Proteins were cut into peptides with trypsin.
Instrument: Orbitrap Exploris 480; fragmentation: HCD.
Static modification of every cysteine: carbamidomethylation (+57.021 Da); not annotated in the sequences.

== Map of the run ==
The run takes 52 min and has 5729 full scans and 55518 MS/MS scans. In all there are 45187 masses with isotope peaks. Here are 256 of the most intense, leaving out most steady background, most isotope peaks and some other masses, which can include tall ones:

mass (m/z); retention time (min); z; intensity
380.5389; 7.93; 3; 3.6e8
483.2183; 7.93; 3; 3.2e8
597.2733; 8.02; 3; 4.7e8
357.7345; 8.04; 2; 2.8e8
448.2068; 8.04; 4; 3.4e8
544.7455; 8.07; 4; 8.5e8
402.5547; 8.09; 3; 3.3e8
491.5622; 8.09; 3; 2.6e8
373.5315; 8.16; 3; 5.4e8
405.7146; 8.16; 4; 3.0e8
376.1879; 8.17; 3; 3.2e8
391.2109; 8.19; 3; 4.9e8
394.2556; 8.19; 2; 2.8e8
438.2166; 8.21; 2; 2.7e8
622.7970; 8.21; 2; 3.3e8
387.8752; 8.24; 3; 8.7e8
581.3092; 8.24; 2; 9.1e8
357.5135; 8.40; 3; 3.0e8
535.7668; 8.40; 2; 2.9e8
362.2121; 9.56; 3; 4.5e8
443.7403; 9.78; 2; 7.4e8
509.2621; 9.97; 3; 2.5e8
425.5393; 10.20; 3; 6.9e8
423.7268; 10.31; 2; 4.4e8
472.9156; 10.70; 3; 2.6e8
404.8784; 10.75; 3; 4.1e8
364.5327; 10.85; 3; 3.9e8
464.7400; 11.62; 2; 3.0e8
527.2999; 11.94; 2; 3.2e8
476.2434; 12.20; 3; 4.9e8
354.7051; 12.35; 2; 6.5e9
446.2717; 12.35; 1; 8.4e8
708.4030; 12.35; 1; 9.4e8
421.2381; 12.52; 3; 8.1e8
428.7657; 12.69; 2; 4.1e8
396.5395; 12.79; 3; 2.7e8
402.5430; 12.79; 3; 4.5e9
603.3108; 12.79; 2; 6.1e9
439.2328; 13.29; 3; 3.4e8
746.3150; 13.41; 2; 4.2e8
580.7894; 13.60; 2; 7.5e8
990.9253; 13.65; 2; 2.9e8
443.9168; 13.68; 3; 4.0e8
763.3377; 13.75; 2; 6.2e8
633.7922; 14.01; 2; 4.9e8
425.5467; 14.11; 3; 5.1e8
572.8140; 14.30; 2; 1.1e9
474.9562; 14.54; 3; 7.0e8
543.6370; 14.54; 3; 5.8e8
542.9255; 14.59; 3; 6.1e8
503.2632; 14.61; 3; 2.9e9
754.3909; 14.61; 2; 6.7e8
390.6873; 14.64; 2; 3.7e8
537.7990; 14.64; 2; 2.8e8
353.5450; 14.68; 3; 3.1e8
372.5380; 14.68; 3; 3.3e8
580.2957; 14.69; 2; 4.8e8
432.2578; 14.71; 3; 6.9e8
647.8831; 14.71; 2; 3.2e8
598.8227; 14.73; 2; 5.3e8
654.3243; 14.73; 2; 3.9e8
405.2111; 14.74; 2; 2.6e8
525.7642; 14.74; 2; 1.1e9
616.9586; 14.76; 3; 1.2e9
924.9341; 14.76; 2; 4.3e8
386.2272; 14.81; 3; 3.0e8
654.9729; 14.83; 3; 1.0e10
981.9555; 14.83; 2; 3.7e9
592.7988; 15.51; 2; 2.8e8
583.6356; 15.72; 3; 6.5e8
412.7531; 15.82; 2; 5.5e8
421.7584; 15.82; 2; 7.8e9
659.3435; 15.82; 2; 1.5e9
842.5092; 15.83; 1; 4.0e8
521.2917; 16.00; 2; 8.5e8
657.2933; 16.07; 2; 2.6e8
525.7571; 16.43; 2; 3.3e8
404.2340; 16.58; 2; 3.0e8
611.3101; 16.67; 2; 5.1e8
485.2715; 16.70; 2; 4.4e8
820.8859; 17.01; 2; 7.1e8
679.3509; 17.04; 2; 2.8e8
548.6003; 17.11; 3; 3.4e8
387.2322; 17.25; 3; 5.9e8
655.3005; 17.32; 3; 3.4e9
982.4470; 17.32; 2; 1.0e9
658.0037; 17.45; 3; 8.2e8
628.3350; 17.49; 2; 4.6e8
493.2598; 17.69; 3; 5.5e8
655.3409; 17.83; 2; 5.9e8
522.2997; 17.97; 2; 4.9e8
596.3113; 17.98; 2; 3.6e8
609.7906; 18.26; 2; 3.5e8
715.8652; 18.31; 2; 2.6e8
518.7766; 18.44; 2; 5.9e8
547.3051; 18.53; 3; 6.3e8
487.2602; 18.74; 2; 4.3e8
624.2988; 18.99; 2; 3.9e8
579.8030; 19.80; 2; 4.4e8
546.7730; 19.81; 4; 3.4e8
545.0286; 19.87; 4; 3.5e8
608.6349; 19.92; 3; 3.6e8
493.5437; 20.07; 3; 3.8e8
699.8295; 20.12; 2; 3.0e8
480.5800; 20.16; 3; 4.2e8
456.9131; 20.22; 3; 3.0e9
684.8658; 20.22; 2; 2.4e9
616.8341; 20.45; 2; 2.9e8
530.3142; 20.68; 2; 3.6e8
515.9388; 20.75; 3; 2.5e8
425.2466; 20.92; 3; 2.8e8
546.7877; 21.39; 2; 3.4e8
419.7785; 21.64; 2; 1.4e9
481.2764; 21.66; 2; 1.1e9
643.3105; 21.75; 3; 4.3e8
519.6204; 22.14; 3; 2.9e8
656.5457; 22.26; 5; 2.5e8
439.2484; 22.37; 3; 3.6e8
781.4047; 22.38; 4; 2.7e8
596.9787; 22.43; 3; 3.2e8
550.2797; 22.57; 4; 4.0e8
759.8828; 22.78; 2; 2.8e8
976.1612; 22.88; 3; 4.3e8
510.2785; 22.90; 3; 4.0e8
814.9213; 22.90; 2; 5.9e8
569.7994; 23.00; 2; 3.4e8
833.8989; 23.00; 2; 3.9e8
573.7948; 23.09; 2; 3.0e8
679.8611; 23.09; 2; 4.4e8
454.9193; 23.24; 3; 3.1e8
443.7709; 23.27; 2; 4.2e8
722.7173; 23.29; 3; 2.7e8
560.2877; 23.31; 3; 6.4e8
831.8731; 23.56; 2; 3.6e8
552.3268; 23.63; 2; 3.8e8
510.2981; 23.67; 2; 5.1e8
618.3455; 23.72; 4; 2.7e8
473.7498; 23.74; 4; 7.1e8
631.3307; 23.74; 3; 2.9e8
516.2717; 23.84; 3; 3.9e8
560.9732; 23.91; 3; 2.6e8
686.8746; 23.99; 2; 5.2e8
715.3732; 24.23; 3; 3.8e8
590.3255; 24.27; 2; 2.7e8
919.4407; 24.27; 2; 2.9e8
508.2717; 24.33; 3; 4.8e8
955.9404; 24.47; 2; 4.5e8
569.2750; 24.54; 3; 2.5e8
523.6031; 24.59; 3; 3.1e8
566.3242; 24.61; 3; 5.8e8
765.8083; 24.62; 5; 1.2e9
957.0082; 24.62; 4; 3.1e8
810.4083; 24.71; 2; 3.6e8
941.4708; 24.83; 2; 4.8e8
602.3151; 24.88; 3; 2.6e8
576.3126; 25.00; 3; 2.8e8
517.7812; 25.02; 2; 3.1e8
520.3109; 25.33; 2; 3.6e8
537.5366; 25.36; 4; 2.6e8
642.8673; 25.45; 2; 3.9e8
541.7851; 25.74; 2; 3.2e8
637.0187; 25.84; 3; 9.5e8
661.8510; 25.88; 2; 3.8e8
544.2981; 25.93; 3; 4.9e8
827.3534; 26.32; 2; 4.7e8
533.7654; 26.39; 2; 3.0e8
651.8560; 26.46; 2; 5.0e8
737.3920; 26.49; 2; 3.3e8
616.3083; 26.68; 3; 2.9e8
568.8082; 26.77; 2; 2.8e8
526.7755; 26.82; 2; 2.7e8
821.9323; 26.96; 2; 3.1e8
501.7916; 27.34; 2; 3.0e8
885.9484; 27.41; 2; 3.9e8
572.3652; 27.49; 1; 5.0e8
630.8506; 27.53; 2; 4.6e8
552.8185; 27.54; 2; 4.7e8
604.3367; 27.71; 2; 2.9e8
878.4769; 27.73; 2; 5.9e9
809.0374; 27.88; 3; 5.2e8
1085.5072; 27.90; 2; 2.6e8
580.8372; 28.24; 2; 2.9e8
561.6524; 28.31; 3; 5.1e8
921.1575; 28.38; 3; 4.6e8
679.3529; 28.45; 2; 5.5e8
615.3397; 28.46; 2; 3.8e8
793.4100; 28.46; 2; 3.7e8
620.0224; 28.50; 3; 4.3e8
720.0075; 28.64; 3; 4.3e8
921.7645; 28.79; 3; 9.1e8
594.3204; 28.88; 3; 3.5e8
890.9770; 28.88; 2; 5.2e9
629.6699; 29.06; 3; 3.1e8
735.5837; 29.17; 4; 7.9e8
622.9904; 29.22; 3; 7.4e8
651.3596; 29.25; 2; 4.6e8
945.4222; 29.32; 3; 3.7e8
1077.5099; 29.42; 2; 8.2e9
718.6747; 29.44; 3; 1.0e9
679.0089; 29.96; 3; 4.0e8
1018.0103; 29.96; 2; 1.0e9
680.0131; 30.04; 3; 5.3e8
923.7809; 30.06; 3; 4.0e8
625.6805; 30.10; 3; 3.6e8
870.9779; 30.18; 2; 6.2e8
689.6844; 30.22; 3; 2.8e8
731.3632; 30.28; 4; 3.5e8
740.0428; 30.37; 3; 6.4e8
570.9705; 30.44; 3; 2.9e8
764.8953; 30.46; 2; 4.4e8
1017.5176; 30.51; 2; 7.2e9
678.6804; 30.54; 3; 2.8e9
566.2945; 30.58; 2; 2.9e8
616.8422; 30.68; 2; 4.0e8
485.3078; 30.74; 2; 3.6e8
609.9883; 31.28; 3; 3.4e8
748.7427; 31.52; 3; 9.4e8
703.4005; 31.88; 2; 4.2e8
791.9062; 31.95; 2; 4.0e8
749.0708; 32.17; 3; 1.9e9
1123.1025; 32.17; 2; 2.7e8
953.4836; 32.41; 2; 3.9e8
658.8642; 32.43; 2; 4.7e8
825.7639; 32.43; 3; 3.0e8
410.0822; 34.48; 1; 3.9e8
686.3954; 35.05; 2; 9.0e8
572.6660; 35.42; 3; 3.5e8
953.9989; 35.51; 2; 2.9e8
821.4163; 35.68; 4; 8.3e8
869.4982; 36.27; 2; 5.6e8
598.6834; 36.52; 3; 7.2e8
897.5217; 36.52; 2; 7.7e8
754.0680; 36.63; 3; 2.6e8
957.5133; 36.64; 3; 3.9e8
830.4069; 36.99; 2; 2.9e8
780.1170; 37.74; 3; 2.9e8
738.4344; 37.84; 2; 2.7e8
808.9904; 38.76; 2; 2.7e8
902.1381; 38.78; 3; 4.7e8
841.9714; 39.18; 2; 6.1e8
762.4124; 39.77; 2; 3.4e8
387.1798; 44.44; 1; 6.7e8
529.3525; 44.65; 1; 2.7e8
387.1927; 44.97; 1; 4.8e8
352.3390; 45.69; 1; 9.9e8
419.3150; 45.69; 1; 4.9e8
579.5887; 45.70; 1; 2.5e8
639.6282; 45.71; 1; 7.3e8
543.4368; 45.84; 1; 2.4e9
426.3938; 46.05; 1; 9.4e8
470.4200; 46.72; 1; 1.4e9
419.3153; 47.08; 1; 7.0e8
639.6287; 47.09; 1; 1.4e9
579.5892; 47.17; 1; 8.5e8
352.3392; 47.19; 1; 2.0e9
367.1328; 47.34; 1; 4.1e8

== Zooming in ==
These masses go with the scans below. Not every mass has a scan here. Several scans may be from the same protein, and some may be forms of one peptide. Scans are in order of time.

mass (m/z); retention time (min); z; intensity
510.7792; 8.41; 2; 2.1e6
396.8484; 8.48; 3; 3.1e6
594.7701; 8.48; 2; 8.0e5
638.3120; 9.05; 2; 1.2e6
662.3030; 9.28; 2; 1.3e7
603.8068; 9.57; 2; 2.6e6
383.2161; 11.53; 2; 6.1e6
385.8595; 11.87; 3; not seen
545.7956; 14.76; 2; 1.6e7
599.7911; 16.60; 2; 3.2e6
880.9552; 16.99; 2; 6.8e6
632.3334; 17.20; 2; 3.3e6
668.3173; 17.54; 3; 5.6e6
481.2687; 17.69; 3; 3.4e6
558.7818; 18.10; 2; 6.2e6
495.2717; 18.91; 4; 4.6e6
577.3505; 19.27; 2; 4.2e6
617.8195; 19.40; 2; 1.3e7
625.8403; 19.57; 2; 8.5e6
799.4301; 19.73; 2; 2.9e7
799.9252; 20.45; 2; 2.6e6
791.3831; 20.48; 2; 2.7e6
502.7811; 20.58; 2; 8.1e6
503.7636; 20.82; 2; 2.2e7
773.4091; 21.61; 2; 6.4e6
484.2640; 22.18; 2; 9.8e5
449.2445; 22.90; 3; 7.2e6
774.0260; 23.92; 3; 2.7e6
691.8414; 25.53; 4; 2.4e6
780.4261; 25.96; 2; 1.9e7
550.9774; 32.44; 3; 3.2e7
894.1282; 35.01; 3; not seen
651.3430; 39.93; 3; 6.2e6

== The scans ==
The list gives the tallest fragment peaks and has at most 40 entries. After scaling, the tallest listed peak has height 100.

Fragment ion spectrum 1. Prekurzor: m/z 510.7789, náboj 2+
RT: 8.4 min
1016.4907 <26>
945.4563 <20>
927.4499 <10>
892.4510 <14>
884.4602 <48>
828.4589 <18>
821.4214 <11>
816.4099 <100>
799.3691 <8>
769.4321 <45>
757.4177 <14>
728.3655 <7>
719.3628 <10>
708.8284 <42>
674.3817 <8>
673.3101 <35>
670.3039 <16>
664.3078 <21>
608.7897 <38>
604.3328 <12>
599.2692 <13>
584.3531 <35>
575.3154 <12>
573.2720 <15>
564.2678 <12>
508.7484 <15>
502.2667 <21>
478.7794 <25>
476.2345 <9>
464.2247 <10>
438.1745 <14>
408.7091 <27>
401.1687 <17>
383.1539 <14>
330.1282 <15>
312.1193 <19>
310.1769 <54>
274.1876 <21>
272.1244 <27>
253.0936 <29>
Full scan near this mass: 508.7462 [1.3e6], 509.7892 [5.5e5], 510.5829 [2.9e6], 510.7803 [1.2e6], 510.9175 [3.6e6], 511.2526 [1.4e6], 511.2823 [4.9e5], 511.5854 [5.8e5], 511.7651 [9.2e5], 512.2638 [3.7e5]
Assignment: KAM(+15.99)VTAEVR 90%
Assigned peaks: y2 at 274.1876; y5 at 575.3154; y6 at 674.3817; y7 at 821.4214; y8 at 892.4510; y7-CH4SO at 757.4177; y8-CH4SO at 828.4589; parent-CH4SO++ at 478.7794; parent-NH3++ at 502.2667
Likely interfering peptide: LAEAEAEPDKEEAK/3 at m/z 510.58, with y4 at 476.2345; y5 at 604.3328; y6 at 719.3628; y7 at 816.4099; y8 at 945.4563; y9 at 1016.4907

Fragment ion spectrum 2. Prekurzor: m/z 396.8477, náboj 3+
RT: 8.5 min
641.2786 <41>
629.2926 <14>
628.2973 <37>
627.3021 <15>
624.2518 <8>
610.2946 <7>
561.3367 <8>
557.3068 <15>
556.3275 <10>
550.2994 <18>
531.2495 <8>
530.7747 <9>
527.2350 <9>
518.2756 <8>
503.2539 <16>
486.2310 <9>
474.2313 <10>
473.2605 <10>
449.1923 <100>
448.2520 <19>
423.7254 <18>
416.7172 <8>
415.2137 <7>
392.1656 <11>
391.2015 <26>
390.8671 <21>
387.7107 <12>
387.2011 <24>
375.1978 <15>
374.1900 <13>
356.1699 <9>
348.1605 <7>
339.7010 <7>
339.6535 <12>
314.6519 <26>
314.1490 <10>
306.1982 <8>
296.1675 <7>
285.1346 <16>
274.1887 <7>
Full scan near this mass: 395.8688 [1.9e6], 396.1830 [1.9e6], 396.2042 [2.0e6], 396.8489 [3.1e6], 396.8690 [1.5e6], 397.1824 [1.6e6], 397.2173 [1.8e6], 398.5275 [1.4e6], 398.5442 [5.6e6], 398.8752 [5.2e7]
Assignment: FHAGNNVGCGR 99%
Assigned peaks: y4 at 449.1923; b2 at 285.1346; b3 at 356.1699; b5 at 527.2350; b6 at 641.2786; b6-NH3 at 624.2518

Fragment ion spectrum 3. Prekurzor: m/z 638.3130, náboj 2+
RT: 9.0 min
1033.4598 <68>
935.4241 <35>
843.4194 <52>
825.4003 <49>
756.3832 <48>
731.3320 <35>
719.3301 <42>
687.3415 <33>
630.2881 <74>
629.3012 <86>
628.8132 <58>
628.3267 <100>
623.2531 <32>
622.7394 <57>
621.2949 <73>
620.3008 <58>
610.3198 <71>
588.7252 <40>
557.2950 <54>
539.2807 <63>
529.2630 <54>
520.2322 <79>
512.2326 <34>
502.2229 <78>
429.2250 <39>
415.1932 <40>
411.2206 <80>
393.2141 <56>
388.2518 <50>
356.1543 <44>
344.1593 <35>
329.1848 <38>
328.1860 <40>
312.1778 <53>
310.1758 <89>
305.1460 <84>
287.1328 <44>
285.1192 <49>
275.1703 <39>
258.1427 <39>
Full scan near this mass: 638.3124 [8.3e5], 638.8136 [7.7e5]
Assignment: EVVTQAQSQSAQ 99%
Assigned peaks: y3 at 305.1460; y5 at 520.2322; y7 at 719.3301; b3 at 328.1860; b5 at 557.2950; b6 at 628.3267; b7 at 756.3832; b8 at 843.4194; y3-H2O at 287.1328; y4-H2O at 415.1932; y5-H2O at 502.2229; y6-H2O at 630.2881; b3-H2O at 310.1758; b4-H2O at 411.2206; b5-H2O at 539.2807; b6-H2O at 610.3198; b8-H2O at 825.4003; parent-H2O++ at 629.3012

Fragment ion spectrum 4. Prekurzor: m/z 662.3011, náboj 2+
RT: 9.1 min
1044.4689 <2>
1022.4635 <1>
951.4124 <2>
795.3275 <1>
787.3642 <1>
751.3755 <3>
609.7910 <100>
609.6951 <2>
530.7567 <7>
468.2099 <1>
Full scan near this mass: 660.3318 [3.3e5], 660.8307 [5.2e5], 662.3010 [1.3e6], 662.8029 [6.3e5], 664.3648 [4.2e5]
Assignment: SVEVM(+15.99)NTDAEGR 25% / another sequence or form 75%
Assigned peaks: none made

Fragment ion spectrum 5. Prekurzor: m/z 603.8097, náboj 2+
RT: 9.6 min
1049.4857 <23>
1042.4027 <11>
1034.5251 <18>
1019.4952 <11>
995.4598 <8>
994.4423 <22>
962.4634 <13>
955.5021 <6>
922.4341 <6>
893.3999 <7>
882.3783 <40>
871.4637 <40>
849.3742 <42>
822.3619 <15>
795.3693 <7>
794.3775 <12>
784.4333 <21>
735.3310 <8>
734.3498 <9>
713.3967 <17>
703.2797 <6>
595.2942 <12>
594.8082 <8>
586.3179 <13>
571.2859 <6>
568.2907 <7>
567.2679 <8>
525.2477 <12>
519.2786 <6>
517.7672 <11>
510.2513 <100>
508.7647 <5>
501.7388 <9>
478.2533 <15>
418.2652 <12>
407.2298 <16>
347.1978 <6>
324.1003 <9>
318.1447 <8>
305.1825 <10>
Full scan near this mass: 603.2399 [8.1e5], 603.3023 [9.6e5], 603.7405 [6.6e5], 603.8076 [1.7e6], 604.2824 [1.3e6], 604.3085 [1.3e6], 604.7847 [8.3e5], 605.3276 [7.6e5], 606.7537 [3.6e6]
Assignment: ATYSATNTHLK 99%
Assigned peaks: y6 at 713.3967; y7 at 784.4333; y8 at 871.4637; y9 at 1034.5251; y9++ at 517.7672; y10++ at 568.2907; y9-H2O++ at 508.7647; b3-H2O at 318.1447; parent-H2O++ at 594.8082; parent-NH3++ at 595.2942
Likely interfering peptide: SASIDYSHAEK/2 at m/z 604.28, with y5 at 571.2859; y6 at 734.3498; y7 at 849.3742; y8 at 962.4634; y9 at 1049.4857

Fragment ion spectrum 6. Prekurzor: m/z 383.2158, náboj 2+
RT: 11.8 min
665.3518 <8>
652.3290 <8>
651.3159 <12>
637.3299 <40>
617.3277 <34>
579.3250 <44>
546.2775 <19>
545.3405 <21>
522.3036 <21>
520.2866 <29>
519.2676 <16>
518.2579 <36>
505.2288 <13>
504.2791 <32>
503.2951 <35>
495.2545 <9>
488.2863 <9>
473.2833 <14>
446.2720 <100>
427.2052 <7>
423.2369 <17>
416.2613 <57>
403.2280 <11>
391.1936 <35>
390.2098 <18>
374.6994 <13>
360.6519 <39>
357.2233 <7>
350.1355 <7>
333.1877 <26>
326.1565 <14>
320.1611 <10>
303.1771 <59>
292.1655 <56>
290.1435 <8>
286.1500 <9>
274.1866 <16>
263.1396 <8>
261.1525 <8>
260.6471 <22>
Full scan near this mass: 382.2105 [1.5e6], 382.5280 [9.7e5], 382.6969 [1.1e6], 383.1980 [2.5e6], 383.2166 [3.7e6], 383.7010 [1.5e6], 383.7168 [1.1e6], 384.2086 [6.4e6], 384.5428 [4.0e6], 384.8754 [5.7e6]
Assignment: YVGSALR 60% / another sequence or form 40%
Assigned peaks: y4 at 446.2720; y5 at 503.2951; b2 at 263.1396; b3 at 320.1611; a3 at 292.1655; parent-NH3++ at 374.6994

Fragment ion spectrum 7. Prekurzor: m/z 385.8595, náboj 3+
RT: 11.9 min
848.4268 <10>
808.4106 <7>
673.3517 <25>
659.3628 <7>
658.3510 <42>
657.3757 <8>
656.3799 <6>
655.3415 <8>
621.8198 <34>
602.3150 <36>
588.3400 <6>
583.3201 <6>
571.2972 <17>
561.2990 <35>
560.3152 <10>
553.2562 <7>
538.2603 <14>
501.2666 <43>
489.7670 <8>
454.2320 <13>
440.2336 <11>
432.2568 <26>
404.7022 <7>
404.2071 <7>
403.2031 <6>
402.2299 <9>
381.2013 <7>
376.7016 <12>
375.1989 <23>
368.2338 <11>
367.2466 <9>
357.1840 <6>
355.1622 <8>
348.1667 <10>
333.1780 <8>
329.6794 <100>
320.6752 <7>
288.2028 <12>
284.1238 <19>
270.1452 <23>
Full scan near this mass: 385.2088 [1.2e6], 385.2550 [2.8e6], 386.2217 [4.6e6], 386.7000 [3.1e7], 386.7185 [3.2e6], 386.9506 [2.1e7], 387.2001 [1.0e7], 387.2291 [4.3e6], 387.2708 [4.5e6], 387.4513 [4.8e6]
Assignment: ENISEDLHAK 60% / another sequence or form 40%
Assigned peaks: y5 at 583.3201; b3 at 357.1840; y6-NH3++ at 348.1667

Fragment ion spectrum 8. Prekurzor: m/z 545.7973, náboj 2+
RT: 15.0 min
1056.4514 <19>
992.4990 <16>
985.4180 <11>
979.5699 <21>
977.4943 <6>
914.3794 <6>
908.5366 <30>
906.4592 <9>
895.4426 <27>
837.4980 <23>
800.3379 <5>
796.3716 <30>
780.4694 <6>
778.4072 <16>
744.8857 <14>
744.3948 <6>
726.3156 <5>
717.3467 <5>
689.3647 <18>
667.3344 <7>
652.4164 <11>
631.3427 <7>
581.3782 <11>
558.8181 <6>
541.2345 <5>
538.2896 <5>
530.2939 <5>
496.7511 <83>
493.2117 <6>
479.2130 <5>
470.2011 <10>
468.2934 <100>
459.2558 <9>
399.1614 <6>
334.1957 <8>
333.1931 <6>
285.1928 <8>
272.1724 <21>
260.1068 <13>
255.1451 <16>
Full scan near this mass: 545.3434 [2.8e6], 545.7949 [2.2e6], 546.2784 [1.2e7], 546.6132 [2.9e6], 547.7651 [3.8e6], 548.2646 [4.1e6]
Assignment: LSNKSVEWK 60% / another sequence or form 40%
Assigned peaks: y2 at 333.1931; y8 at 977.4943; b5 at 530.2939
Likely interfering peptide: MQSSSHAAGGAALPVPR/3 at m/z 546.28, with b2 at 260.1068; y2 at 272.1724; y4 at 468.2934; y5 at 581.3782; y6 at 652.4164; y8 at 780.4694; b8 at 800.3379; y9 at 837.4980; y10 at 908.5366; b10 at 914.3794; y11 at 979.5699; b11 at 985.4180; b12 at 1056.4514

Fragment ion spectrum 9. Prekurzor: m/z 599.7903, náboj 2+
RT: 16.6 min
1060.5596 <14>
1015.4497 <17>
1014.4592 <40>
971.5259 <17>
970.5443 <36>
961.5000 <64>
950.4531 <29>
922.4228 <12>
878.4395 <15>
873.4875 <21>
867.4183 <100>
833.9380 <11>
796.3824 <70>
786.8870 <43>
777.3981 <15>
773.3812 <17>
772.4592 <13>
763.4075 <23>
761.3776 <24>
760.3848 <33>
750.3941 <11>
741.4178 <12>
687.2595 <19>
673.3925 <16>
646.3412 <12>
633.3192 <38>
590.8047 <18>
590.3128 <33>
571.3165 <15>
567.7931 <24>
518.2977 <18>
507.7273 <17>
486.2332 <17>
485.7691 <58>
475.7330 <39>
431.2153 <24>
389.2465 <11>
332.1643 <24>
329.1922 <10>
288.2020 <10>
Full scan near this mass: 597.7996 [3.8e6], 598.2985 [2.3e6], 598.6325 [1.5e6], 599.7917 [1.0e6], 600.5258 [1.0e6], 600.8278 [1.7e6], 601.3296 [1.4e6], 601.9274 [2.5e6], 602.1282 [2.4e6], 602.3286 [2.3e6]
Assignment: ALM(+15.99)AYDETLR 99%
Assigned peaks: y2 at 288.2020; y3 at 389.2465; y4 at 518.2977; y5 at 633.3192; y6 at 796.3824; y7 at 867.4183; y8 at 1014.4592; y8++ at 507.7273; b3 at 332.1643; y8-CH4SO at 950.4531; y8-CH4SO++ at 475.7330; parent-CH4SO++ at 567.7931

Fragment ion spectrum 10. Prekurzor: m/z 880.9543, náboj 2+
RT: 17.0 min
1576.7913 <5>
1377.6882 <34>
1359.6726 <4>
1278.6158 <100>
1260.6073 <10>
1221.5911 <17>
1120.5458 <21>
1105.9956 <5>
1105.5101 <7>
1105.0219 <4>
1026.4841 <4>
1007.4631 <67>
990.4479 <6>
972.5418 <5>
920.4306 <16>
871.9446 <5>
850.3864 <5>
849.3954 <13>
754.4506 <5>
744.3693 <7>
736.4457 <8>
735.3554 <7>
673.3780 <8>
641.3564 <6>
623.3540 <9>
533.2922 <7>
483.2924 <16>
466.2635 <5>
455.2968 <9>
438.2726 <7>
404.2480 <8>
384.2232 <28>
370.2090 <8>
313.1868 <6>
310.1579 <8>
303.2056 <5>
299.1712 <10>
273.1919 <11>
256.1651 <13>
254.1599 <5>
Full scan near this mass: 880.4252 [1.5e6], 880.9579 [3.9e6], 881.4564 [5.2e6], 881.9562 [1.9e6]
Assignment: AIAQVGTISANSDETVGK 99%
Assigned peaks: y3 at 303.2056; y4 at 404.2480; y5 at 533.2922; y7 at 735.3554; y8 at 849.3954; y9 at 920.4306; y10 at 1007.4631; y11 at 1120.5458; y12 at 1221.5911; y13 at 1278.6158; y14 at 1377.6882; y16 at 1576.7913; b3 at 256.1651; b4 at 384.2232; b5 at 483.2924; b7 at 641.3564; b8 at 754.4506; y10-NH3 at 990.4479; y13-H2O at 1260.6073; y14-H2O at 1359.6726; y15-H2O++ at 744.3693; b5-NH3 at 466.2635; b7-H2O at 623.3540; a5 at 455.2968; parent-H2O++ at 871.9446; internal AQV at 299.1712; internal IAQ at 313.1868

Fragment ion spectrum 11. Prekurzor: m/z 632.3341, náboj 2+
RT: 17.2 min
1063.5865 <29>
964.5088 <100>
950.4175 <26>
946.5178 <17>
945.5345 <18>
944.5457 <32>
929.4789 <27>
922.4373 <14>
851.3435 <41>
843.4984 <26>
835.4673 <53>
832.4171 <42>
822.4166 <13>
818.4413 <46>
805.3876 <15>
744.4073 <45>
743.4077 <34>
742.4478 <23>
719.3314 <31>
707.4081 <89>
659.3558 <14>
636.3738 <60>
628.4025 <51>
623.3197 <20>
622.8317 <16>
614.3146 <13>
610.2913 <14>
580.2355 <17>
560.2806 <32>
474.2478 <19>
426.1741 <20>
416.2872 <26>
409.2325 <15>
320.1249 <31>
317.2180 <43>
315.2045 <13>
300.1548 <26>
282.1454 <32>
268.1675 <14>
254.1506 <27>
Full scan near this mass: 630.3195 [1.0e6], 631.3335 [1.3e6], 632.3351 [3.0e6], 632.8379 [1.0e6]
Assignment: EAVEQAGYVLGK 99%
Assigned peaks: y3 at 317.2180; y4 at 416.2872; y6 at 636.3738; y7 at 707.4081; y8 at 835.4673; y9 at 964.5088; y10 at 1063.5865; b3 at 300.1548; y8-NH3 at 818.4413; y9-NH3++ at 474.2478; b3-H2O at 282.1454

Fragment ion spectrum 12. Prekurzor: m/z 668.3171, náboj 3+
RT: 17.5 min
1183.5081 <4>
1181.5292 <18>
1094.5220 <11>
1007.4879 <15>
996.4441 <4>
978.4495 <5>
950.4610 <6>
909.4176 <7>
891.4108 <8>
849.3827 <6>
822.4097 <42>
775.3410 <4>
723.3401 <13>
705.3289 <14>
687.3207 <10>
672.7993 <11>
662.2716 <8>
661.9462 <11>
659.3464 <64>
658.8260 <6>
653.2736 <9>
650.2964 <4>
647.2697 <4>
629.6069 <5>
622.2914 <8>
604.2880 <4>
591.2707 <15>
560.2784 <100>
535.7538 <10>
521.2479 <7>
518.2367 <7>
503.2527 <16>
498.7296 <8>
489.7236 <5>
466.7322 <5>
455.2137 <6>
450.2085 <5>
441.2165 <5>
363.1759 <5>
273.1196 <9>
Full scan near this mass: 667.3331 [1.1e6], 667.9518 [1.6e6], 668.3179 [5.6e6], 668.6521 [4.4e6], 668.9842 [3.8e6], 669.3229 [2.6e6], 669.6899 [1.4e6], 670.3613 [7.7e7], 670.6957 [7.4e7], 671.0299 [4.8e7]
Assignment: no peptide assigned

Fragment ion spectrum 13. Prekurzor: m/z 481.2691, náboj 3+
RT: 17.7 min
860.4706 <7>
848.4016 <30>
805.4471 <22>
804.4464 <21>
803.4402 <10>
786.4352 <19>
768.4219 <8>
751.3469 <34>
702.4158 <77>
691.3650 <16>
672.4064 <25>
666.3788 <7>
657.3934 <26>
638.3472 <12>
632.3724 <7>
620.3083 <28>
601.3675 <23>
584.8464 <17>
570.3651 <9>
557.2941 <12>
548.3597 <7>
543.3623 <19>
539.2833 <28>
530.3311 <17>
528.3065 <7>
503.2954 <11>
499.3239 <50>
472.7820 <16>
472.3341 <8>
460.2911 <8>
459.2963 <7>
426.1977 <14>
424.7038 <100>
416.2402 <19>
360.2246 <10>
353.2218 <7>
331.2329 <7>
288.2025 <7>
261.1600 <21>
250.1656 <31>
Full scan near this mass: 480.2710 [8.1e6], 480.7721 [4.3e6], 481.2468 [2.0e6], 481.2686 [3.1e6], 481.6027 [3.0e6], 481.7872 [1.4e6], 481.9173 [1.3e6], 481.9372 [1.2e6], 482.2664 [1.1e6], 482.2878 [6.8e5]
Assignment: EAKDLVESAPAALK 90%
Assigned peaks: y3 at 331.2329; y5 at 499.3239; y5++ at 250.1656; y6 at 570.3651; y7 at 657.3934; y8 at 786.4352; b5 at 557.2941; y8-H2O at 768.4219; b4-H2O at 426.1977; b5-H2O at 539.2833; b6-H2O at 638.3472
Likely interfering peptide: LFTAAVAAAK/2 at m/z 481.79, with b2 at 261.1600; y4 at 360.2246; y5 at 459.2963; y6 at 530.3311; y7 at 601.3675; y8 at 702.4158

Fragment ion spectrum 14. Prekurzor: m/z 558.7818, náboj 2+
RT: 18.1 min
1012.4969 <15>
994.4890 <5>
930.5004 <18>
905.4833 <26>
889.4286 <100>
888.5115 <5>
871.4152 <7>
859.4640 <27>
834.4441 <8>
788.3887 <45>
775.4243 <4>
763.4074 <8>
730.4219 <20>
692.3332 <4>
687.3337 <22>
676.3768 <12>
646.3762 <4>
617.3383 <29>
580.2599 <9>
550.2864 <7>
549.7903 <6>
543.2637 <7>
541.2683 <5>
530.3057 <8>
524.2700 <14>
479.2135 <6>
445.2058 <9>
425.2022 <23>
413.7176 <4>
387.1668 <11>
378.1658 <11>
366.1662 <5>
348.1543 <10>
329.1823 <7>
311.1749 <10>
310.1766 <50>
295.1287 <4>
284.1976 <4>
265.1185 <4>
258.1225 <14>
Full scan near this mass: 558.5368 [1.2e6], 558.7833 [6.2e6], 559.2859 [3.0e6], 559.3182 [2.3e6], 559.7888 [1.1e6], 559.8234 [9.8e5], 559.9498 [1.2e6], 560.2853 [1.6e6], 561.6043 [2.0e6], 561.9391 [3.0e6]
Assignment: NLTTYVDYK 99%
Assigned peaks: y2 at 310.1766; y3 at 425.2022; y4 at 524.2700; y5 at 687.3337; y6 at 788.3887; y7 at 889.4286; b3 at 329.1823; y7-H2O at 871.4152; internal TY at 265.1185; internal TTY-H2O at 348.1543; internal TTY at 366.1662; internal YVD at 378.1658; internal TYVD at 479.2135
Likely interfering peptide: WAEISAQVGR/2 at m/z 558.79, with b2 at 258.1225; b3 at 387.1668; y5 at 530.3057; y6 at 617.3383; y7 at 730.4219; y8 at 859.4640; y9 at 930.5004

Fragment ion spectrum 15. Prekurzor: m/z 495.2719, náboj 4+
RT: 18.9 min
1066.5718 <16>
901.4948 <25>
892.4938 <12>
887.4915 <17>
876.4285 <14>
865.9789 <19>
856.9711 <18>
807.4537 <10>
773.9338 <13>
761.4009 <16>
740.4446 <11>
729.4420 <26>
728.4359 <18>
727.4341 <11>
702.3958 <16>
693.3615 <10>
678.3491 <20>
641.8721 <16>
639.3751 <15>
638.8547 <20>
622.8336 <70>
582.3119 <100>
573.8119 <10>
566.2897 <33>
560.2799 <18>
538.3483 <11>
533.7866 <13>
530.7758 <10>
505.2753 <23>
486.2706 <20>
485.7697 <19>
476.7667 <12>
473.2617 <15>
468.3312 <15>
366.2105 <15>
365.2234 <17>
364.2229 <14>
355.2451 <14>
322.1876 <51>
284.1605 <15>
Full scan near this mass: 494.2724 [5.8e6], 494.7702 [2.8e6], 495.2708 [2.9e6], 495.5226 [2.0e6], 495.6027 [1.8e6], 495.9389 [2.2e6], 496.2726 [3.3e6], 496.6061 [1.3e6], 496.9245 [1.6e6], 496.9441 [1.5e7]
Assignment: not identified

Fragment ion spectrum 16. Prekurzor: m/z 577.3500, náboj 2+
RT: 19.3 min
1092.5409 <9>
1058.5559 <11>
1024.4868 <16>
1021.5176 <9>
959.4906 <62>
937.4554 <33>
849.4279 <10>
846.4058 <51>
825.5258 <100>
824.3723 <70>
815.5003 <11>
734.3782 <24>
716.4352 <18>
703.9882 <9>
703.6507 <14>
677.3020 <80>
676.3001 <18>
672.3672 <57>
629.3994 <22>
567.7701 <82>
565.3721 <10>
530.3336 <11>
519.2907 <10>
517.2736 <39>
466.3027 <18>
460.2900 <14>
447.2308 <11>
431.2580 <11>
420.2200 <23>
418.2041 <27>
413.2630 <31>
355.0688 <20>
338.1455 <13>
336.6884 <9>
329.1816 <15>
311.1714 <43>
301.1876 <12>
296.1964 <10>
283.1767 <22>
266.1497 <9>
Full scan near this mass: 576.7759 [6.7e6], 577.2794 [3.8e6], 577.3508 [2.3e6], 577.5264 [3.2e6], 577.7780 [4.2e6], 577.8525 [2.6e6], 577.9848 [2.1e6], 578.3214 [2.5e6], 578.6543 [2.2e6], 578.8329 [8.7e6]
Assignment: AASVPVVVAVNK 90%
Assigned peaks: y4 at 431.2580; y5 at 530.3336; y6 at 629.3994; y8 at 825.5258; y8++ at 413.2630; b4 at 329.1816; b4-H2O at 311.1714; a4 at 301.1876; internal VPV at 296.1964; internal PVVVA at 466.3027; internal PVVVAV at 565.3721
Likely interfering peptide: QSLFCVNER/2 at m/z 576.78, with y3 at 418.2041; y4 at 517.2736; y5 at 677.3020; y6 at 824.3723; y7 at 937.4554; y8 at 1024.4868

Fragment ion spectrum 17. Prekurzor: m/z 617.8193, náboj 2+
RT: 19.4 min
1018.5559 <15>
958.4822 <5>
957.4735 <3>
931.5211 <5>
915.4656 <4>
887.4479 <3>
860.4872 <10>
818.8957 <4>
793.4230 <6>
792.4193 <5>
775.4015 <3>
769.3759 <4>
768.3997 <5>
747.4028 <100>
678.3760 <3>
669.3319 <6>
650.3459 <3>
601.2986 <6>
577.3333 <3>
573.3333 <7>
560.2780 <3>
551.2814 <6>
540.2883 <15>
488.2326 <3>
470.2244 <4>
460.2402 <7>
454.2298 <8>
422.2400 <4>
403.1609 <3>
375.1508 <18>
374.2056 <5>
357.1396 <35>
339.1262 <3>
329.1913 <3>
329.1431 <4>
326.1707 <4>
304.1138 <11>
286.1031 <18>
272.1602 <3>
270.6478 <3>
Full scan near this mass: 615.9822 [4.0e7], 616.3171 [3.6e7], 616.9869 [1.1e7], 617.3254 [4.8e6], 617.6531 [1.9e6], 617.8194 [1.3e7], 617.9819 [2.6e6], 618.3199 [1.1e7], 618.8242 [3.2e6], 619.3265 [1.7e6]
Assignment: SESAIPVEQFK 99%
Assigned peaks: y3 at 422.2400; y4 at 551.2814; y5 at 650.3459; y6 at 747.4028; y6++ at 374.2056; y7 at 860.4872; y8 at 931.5211; y9 at 1018.5559; b3 at 304.1138; b4 at 375.1508; b5 at 488.2326; b3-H2O at 286.1031; b4-H2O at 357.1396; b5-H2O at 470.2244; a5 at 460.2402; internal SAI at 272.1602; internal PVE at 326.1707; internal PVEQ at 454.2298; internal PVEQF at 601.2986
Likely interfering peptide: EKGGHTDVLFVEPNPGR/3 at m/z 617.99, with y3 at 329.1913; y5 at 540.2883; y6 at 669.3319; y7 at 768.3997; y8 at 915.4656

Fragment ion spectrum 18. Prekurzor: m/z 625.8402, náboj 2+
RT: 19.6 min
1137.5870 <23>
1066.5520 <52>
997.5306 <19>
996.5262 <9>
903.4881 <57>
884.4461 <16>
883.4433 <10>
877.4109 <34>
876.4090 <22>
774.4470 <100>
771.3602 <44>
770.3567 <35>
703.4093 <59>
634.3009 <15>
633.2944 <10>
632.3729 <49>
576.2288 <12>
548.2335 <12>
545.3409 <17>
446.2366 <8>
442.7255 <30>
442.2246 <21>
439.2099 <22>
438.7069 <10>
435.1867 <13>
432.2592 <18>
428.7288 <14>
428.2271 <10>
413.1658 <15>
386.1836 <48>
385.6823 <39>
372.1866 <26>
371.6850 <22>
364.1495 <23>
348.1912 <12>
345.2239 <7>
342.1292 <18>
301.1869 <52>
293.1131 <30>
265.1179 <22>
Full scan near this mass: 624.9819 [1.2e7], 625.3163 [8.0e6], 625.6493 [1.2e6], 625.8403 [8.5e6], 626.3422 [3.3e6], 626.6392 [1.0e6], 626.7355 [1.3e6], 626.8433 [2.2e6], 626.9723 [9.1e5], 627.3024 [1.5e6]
Assignment: IAYEAASLSAVR 99%
Assigned peaks: y3 at 345.2239; y4 at 432.2592; y5 at 545.3409; y6 at 632.3729; y7 at 703.4093; y8 at 774.4470; y9 at 903.4881; y10 at 1066.5520; y11 at 1137.5870; b3 at 348.1912; internal AYE at 364.1495; internal AYEA at 435.1867
Likely interfering peptide: TYRPDHLIPEDAYPGK/3 at m/z 624.65, with b2 at 265.1179; y3 at 301.1869; b5 at 633.2944; b6 at 770.3567; y8 at 876.4090; b7 at 883.4433; b8 at 996.5262

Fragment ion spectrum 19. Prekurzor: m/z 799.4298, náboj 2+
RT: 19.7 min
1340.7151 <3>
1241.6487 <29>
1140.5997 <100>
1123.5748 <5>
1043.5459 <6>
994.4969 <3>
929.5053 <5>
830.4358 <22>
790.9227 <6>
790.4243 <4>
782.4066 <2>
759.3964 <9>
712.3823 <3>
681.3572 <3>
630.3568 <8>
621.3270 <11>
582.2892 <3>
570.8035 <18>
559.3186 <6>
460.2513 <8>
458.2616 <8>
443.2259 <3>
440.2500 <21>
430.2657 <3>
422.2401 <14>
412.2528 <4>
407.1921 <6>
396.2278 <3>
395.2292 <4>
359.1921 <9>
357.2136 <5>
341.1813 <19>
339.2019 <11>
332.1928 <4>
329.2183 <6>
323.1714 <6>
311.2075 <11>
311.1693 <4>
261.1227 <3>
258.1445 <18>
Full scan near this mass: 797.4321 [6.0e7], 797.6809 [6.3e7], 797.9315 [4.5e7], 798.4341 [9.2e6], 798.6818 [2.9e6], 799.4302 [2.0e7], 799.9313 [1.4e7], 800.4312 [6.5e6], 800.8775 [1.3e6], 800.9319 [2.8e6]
Assignment: VGTVTPNVAEAVQNAK 99%
Assigned peaks: y3 at 332.1928; y4 at 460.2513; y5 at 559.3186; y6 at 630.3568; y7 at 759.3964; y8 at 830.4358; y9 at 929.5053; y10 at 1043.5459; y11 at 1140.5997; y11++ at 570.8035; y12 at 1241.6487; y12++ at 621.3270; y13 at 1340.7151; b3 at 258.1445; b4 at 357.2136; b5 at 458.2616; y4-NH3 at 443.2259; y11-NH3 at 1123.5748; y14-H2O++ at 712.3823; b4-H2O at 339.2019; b5-H2O at 440.2500; a4 at 329.2183; a5 at 430.2657; parent-H2O++ at 790.4243; parent-NH3++ at 790.9227; internal PNV at 311.1693; internal GTVT at 359.1921; internal PNVAEA at 582.2892

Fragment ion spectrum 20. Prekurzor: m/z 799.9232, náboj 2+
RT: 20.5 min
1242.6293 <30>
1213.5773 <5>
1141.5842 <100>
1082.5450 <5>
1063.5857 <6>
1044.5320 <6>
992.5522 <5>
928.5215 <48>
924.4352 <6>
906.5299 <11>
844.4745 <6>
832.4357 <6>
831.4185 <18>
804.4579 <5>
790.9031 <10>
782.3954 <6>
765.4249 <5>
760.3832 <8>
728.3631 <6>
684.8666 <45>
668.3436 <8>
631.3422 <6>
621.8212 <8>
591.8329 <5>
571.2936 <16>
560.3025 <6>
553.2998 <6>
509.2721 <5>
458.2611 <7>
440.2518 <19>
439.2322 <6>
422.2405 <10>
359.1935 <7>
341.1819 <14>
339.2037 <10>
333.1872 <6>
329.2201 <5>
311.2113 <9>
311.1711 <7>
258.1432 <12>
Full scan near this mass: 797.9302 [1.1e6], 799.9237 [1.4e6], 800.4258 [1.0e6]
Relative to scan 19, this peptide measures about 0.99 Da heavier. Shared peaks include scan 19's b3 and b5. Moved by the same mass: that scan's y5 to 560.3025, y6 to 631.3422, y7 to 760.3832, y8 to 831.4185, y10 to 1044.5320.
Assignment: VGTVTPNVAEAVQN(+0.98)AK 85% / VGTVTPNVAEAVQ(+0.98)NAK 10%
Assigned peaks (first sequence): y5 at 560.3025; y6 at 631.3422; y7 at 760.3832; y8 at 831.4185; y10 at 1044.5320; y11 at 1141.5842; y11++ at 571.2936; y12 at 1242.6293; y12++ at 621.8212; b3 at 258.1432; b5 at 458.2611; b4-H2O at 339.2037; b5-H2O at 440.2518; internal PNV at 311.1711; internal GTVT at 359.1935

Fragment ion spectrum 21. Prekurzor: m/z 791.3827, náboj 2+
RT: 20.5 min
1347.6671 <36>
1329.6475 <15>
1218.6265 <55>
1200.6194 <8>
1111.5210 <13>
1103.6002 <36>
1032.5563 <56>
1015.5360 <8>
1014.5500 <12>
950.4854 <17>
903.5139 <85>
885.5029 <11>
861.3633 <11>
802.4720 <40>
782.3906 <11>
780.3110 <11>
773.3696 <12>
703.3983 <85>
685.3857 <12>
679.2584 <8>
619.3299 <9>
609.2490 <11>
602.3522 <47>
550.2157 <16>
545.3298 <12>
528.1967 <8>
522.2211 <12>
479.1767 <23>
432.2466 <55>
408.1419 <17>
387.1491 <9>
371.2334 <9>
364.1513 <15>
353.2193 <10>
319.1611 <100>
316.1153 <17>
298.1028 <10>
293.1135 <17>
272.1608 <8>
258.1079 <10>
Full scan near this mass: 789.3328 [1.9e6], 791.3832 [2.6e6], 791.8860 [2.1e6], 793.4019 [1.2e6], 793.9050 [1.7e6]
Assignment: AYEDAETVTGIIN(+0.98)GK 95%
Assigned peaks: y3 at 319.1611; y4 at 432.2466; y5 at 545.3298; y6 at 602.3522; y7 at 703.3983; y8 at 802.4720; y9 at 903.5139; y10 at 1032.5563; y11 at 1103.6002; y12 at 1218.6265; y13 at 1347.6671; b3 at 364.1513; b4 at 479.1767; b5 at 550.2157; b6 at 679.2584; b7 at 780.3110; y7-H2O at 685.3857; y9-H2O at 885.5029; y10-H2O at 1014.5500; y10-NH3 at 1015.5360; y12-H2O at 1200.6194; y13-H2O at 1329.6475; b8-H2O at 861.3633; a5 at 522.2211; parent-H2O++ at 782.3906; internal TGI at 272.1608; internal YE at 293.1135; internal EDA-H2O at 298.1028; internal EDA at 316.1153; internal YED at 408.1419

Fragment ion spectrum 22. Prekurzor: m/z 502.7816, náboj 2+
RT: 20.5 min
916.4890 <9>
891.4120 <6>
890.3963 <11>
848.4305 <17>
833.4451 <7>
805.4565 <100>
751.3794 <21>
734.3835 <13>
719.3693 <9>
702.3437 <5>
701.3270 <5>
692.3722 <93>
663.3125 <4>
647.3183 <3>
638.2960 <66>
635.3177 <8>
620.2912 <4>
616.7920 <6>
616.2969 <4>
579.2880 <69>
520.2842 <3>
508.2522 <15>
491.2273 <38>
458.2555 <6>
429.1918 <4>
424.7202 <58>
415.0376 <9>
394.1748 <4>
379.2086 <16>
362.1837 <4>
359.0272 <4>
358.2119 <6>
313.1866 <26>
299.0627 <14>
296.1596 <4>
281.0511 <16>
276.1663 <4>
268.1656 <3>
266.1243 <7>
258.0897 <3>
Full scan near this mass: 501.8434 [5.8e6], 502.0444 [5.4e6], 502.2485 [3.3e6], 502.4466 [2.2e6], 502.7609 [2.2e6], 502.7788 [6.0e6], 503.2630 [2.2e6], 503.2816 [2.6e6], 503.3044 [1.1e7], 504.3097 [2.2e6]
Assignment: AQIIAEFGR 99%
Assigned peaks: y3 at 379.2086; y4 at 508.2522; y5 at 579.2880; y6 at 692.3722; y7 at 805.4565; b3 at 313.1866; y3-NH3 at 362.1837; y4-NH3 at 491.2273; y8-NH3 at 916.4890; y8-H2O++ at 458.2555; b3-NH3 at 296.1596
Likely interfering peptide: GVPIFPCSK/2 at m/z 502.76, with y3 at 394.1748; y5 at 638.2960; y6 at 751.3794; y7 at 848.4305

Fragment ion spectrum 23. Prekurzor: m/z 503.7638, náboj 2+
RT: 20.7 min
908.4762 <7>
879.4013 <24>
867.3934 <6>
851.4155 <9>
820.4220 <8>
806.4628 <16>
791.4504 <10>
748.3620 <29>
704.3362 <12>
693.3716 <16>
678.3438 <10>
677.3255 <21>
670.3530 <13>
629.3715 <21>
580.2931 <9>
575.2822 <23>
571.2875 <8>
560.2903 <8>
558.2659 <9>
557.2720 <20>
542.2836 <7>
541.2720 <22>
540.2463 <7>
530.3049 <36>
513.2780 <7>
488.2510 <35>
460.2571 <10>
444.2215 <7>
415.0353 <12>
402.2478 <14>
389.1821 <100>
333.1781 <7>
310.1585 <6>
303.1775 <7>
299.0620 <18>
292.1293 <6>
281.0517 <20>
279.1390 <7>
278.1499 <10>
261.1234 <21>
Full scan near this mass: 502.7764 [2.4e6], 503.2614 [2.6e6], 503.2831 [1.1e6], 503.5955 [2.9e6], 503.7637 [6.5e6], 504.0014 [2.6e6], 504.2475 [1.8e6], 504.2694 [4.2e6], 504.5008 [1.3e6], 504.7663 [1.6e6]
Assignment: ALQFVDADK 40% / another sequence or form 60%
Assigned peaks: y3 at 333.1781; b4 at 460.2571; y6-NH3 at 677.3255
Likely interfering peptide: ERYLDAMVQVQR/3 at m/z 503.26, with y2 at 303.1775; y3 at 402.2478; y4 at 530.3049; y5 at 629.3715; b6 at 748.3620; b7 at 879.4013

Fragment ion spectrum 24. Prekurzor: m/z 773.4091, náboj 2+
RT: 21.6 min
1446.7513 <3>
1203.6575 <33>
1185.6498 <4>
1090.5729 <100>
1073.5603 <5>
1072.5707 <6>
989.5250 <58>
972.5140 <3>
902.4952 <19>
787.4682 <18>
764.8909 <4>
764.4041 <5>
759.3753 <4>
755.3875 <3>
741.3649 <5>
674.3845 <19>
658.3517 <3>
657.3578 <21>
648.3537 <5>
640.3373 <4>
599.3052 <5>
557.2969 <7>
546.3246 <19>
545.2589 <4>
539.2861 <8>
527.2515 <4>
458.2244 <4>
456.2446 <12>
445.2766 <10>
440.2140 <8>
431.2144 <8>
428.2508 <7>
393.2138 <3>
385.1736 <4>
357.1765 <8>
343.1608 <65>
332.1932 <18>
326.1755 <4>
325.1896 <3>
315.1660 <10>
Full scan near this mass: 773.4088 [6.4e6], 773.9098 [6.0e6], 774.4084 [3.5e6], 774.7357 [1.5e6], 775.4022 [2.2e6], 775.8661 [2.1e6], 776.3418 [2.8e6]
Assignment: VDQLTSDIQTLNAK 99%
Assigned peaks: y3 at 332.1932; y4 at 445.2766; y5 at 546.3246; y6 at 674.3845; y7 at 787.4682; y8 at 902.4952; y9 at 989.5250; y10 at 1090.5729; y11 at 1203.6575; y13 at 1446.7513; b3 at 343.1608; b4 at 456.2446; b5 at 557.2969; y4-NH3 at 428.2508; y6-NH3 at 657.3578; y10-H2O at 1072.5707; y11-H2O at 1185.6498; b5-H2O at 539.2861; a3 at 315.1660; parent-H2O++ at 764.4041; parent-NH3++ at 764.8909; internal DQL at 357.1765; internal DQLT at 458.2244

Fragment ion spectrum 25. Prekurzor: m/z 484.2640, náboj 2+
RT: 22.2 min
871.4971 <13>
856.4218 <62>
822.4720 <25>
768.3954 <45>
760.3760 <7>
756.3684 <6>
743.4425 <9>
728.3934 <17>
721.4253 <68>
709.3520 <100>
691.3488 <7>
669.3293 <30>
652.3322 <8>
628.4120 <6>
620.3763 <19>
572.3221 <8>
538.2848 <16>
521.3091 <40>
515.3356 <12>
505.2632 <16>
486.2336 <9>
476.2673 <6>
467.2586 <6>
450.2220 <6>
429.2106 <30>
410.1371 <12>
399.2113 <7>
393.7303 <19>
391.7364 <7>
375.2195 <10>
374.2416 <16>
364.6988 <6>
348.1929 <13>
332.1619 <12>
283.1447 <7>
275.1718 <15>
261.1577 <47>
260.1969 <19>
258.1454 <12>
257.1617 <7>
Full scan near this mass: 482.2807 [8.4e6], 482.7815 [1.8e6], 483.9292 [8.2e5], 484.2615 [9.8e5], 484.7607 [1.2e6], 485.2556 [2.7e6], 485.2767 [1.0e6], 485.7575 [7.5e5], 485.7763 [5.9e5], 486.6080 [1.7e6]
Assignment: AFVEFLNK 95%
Assigned peaks: y2 at 261.1577; y3 at 374.2416; y4 at 521.3091; y6++ at 375.2195; b4-H2O at 429.2106
Likely interfering peptide: IFGFTEQK/2 at m/z 485.25, with y2 at 275.1718; y4 at 505.2632; y5 at 652.3322; y6 at 709.3520; y7 at 856.4218

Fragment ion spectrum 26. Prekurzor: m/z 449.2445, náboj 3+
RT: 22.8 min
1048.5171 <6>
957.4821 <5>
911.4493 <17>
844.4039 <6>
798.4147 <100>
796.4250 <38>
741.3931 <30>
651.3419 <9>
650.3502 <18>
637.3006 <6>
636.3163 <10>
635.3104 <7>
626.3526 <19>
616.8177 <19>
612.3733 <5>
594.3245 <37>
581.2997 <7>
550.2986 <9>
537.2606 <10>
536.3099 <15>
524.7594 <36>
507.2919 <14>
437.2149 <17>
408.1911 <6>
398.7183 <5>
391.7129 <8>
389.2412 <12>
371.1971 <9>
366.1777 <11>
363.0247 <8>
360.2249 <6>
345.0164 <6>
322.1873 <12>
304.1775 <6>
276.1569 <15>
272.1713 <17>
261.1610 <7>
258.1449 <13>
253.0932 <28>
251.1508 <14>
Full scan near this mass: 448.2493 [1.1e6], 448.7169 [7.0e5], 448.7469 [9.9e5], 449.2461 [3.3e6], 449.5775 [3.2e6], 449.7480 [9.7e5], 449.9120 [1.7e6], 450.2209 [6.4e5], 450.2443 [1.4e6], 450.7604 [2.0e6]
Assignment: IALHDPYFIEK 99%
Assigned peaks: y2 at 276.1569; y3 at 389.2412; y4 at 536.3099; y6 at 796.4250; y6++ at 398.7183; y7 at 911.4493; y8 at 1048.5171; y8++ at 524.7594; y9++ at 581.2997; y10++ at 616.8177; b5 at 550.2986; b8 at 957.4821; y2-H2O at 258.1449; internal ALH at 322.1873; internal LHD at 366.1777; internal PYF at 408.1911; internal ALHD at 437.2149
Likely interfering peptide: VGFSFNVK/2 at m/z 449.25, with y3 at 360.2249; y4 at 507.2919; y5 at 594.3245; y6 at 741.3931; y7 at 798.4147

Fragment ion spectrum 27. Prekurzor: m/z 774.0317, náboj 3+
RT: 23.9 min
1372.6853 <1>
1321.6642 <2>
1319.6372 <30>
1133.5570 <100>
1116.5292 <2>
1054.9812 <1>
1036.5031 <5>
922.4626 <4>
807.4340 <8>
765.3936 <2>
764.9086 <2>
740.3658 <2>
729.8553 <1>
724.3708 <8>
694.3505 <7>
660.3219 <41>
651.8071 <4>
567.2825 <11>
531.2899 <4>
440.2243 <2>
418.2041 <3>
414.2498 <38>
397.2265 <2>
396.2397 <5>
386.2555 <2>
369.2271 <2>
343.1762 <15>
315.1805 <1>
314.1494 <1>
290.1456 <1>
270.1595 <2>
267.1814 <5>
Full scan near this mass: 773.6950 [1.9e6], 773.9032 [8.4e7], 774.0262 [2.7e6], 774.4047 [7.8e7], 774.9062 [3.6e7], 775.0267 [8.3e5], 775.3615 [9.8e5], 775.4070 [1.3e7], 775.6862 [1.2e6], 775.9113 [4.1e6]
Assignment: unassigned

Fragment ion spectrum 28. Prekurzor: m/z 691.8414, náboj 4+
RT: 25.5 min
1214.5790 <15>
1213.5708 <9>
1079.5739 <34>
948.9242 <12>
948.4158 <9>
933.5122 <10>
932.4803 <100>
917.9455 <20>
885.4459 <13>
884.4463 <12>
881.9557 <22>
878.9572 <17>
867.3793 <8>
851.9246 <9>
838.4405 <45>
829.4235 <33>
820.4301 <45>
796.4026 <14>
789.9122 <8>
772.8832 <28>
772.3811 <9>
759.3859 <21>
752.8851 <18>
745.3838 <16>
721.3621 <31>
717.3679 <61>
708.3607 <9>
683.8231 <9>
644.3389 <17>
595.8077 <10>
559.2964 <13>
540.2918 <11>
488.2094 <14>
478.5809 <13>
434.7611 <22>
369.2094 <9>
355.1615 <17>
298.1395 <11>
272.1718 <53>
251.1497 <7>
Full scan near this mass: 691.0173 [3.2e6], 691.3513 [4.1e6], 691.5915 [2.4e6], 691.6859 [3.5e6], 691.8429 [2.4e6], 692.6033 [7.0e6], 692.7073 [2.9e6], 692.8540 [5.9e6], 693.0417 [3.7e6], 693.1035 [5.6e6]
Assignment: unidentified

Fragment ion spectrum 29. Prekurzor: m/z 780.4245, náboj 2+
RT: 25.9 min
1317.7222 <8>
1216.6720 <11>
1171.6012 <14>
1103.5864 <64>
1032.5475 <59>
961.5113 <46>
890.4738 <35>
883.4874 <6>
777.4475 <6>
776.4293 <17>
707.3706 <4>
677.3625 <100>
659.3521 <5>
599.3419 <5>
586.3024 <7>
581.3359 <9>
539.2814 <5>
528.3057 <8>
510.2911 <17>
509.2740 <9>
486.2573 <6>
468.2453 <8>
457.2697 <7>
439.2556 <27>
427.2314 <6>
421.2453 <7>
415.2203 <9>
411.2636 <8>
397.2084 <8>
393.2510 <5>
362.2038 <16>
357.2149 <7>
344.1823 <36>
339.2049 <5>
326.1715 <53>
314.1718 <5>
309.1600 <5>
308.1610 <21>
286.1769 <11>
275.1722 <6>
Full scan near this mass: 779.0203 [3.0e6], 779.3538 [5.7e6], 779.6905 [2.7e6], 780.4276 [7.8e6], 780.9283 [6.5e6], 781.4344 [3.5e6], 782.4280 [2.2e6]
Assignment: EITIAAANVPAFSAGK 99%
Assigned peaks: y3 at 275.1722; y4 at 362.2038; y5 at 509.2740; y7 at 677.3625; y8 at 776.4293; y9 at 890.4738; y10 at 961.5113; y11 at 1032.5475; y12 at 1103.5864; y13 at 1216.6720; y14 at 1317.7222; b3 at 344.1823; b4 at 457.2697; b5 at 528.3057; b6 at 599.3419; b9 at 883.4874; b3-H2O at 326.1715; b4-H2O at 439.2556; b5-H2O at 510.2911; b6-H2O at 581.3359; internal TIA at 286.1769; internal TIAA at 357.2149

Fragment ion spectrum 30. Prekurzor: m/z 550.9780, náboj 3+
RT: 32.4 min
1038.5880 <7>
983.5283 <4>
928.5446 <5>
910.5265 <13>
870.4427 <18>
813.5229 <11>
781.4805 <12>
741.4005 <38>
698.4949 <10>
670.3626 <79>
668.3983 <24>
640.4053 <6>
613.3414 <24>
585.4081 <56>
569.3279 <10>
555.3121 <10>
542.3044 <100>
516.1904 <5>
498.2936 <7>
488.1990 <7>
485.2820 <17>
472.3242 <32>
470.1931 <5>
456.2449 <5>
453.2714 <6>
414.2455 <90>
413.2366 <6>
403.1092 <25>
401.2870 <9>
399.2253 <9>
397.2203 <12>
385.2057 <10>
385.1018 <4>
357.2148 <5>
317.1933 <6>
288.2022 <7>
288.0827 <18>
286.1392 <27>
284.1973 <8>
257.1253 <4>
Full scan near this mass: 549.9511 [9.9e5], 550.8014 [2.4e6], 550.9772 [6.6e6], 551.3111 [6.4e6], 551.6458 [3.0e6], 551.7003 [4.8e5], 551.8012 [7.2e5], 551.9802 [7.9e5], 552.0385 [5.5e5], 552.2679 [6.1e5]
Assignment: VGEVLGLLEAGAGAPAAR 90%
Assigned peaks: y3 at 317.1933; y4 at 414.2455; y5 at 485.2820; y6 at 542.3044; y7 at 613.3414; y8 at 670.3626; y9 at 741.4005; y10 at 870.4427; y11 at 983.5283; b3 at 286.1392; b4 at 385.2057; b5 at 498.2936; b6 at 555.3121; b7 at 668.3983; b8 at 781.4805; b9 at 910.5265; b11 at 1038.5880; y4-NH3 at 397.2203; a4 at 357.2148; a7 at 640.4053; internal AGAG at 257.1253; internal LGL at 284.1973; internal GEVL at 399.2253; internal GLLE at 413.2366
Likely interfering peptide: DGDDILALIR/2 at m/z 550.80, with b3 at 288.0827; y2 at 288.2022; y3 at 401.2870; b4 at 403.1092; y4 at 472.3242; b5 at 516.1904; y5 at 585.4081; y6 at 698.4949; y7 at 813.5229; y8 at 928.5446

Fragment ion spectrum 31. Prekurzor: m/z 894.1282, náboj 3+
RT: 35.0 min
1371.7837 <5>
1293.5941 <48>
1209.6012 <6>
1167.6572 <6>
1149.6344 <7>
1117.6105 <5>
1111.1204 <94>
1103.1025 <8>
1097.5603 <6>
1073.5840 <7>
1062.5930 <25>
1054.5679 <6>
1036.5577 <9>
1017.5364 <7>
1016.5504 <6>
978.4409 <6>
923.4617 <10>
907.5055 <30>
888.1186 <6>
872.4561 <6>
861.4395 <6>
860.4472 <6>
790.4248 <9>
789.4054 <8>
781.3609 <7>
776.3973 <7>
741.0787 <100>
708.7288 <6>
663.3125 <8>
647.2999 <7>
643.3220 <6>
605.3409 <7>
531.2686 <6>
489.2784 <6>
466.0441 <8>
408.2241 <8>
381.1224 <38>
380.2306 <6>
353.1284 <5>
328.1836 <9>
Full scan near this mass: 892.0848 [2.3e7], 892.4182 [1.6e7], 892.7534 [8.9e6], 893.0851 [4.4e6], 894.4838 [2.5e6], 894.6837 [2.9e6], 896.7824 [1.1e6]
Assignment: LTTQMKSVGEVM(+15.99)AIGRTQQESLQK picked at isotope +1 25% / LTTQ(+0.98)MKSVGEVM(+15.99)AIGRTQQESLQK 10% / another sequence or form 65%
Assigned peaks (first sequence): y7 at 860.4472; y9 at 1117.6105; b7 at 790.4248; b8-NH3 at 872.4561; parent-NH3+++ at 888.1186

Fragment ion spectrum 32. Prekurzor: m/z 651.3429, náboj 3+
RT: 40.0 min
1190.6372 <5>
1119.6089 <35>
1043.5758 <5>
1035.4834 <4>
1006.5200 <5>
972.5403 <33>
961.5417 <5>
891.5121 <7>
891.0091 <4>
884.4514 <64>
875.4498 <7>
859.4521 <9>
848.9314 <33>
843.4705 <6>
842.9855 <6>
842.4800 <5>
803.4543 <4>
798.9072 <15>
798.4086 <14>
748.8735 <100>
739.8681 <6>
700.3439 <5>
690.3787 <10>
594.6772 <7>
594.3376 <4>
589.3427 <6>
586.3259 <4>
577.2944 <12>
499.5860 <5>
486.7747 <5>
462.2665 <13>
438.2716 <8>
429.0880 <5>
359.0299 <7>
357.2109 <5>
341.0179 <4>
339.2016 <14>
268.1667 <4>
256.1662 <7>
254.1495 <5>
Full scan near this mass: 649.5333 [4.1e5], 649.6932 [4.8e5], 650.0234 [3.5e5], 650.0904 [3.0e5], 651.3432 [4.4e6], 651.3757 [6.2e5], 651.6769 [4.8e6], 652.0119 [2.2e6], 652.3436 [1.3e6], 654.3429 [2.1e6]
Assignment: unknown

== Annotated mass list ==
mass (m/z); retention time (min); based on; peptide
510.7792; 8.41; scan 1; KAM(+15.99)VTAEVR
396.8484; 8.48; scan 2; FHAGNNVGCGR
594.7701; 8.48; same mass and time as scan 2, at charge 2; FHAGNNVGCGR
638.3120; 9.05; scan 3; EVVTQAQSQSAQ
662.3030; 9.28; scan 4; SVEVM(+15.99)NTDAEGR (only a guess)
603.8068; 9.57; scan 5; ATYSATNTHLK
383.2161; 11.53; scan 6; YVGSALR (uncertain)
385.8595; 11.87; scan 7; ENISEDLHAK (uncertain)
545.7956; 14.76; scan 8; LSNKSVEWK (uncertain)
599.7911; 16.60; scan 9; ALM(+15.99)AYDETLR
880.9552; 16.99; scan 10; AIAQVGTISANSDETVGK
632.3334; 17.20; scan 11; EAVEQAGYVLGK
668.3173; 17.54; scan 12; not assigned
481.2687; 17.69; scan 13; EAKDLVESAPAALK
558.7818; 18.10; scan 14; NLTTYVDYK
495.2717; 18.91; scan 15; not assigned
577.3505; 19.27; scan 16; AASVPVVVAVNK
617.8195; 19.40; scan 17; SESAIPVEQFK
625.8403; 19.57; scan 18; IAYEAASLSAVR
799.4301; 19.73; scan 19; VGTVTPNVAEAVQNAK
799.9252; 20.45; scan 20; VGTVTPNVAEAVQN(+0.98)AK (site uncertain)
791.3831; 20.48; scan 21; AYEDAETVTGIIN(+0.98)GK
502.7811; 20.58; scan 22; AQIIAEFGR
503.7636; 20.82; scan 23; ALQFVDADK (only a guess)
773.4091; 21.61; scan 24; VDQLTSDIQTLNAK
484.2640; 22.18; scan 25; AFVEFLNK
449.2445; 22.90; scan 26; IALHDPYFIEK
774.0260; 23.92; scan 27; not assigned
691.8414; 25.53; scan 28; not assigned
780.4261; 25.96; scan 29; EITIAAANVPAFSAGK
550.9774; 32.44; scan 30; VGEVLGLLEAGAGAPAAR
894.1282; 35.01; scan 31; LTTQMKSVGEVM(+15.99)AIGRTQQESLQK picked at isotope +1 (only a guess)
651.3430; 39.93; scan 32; not assigned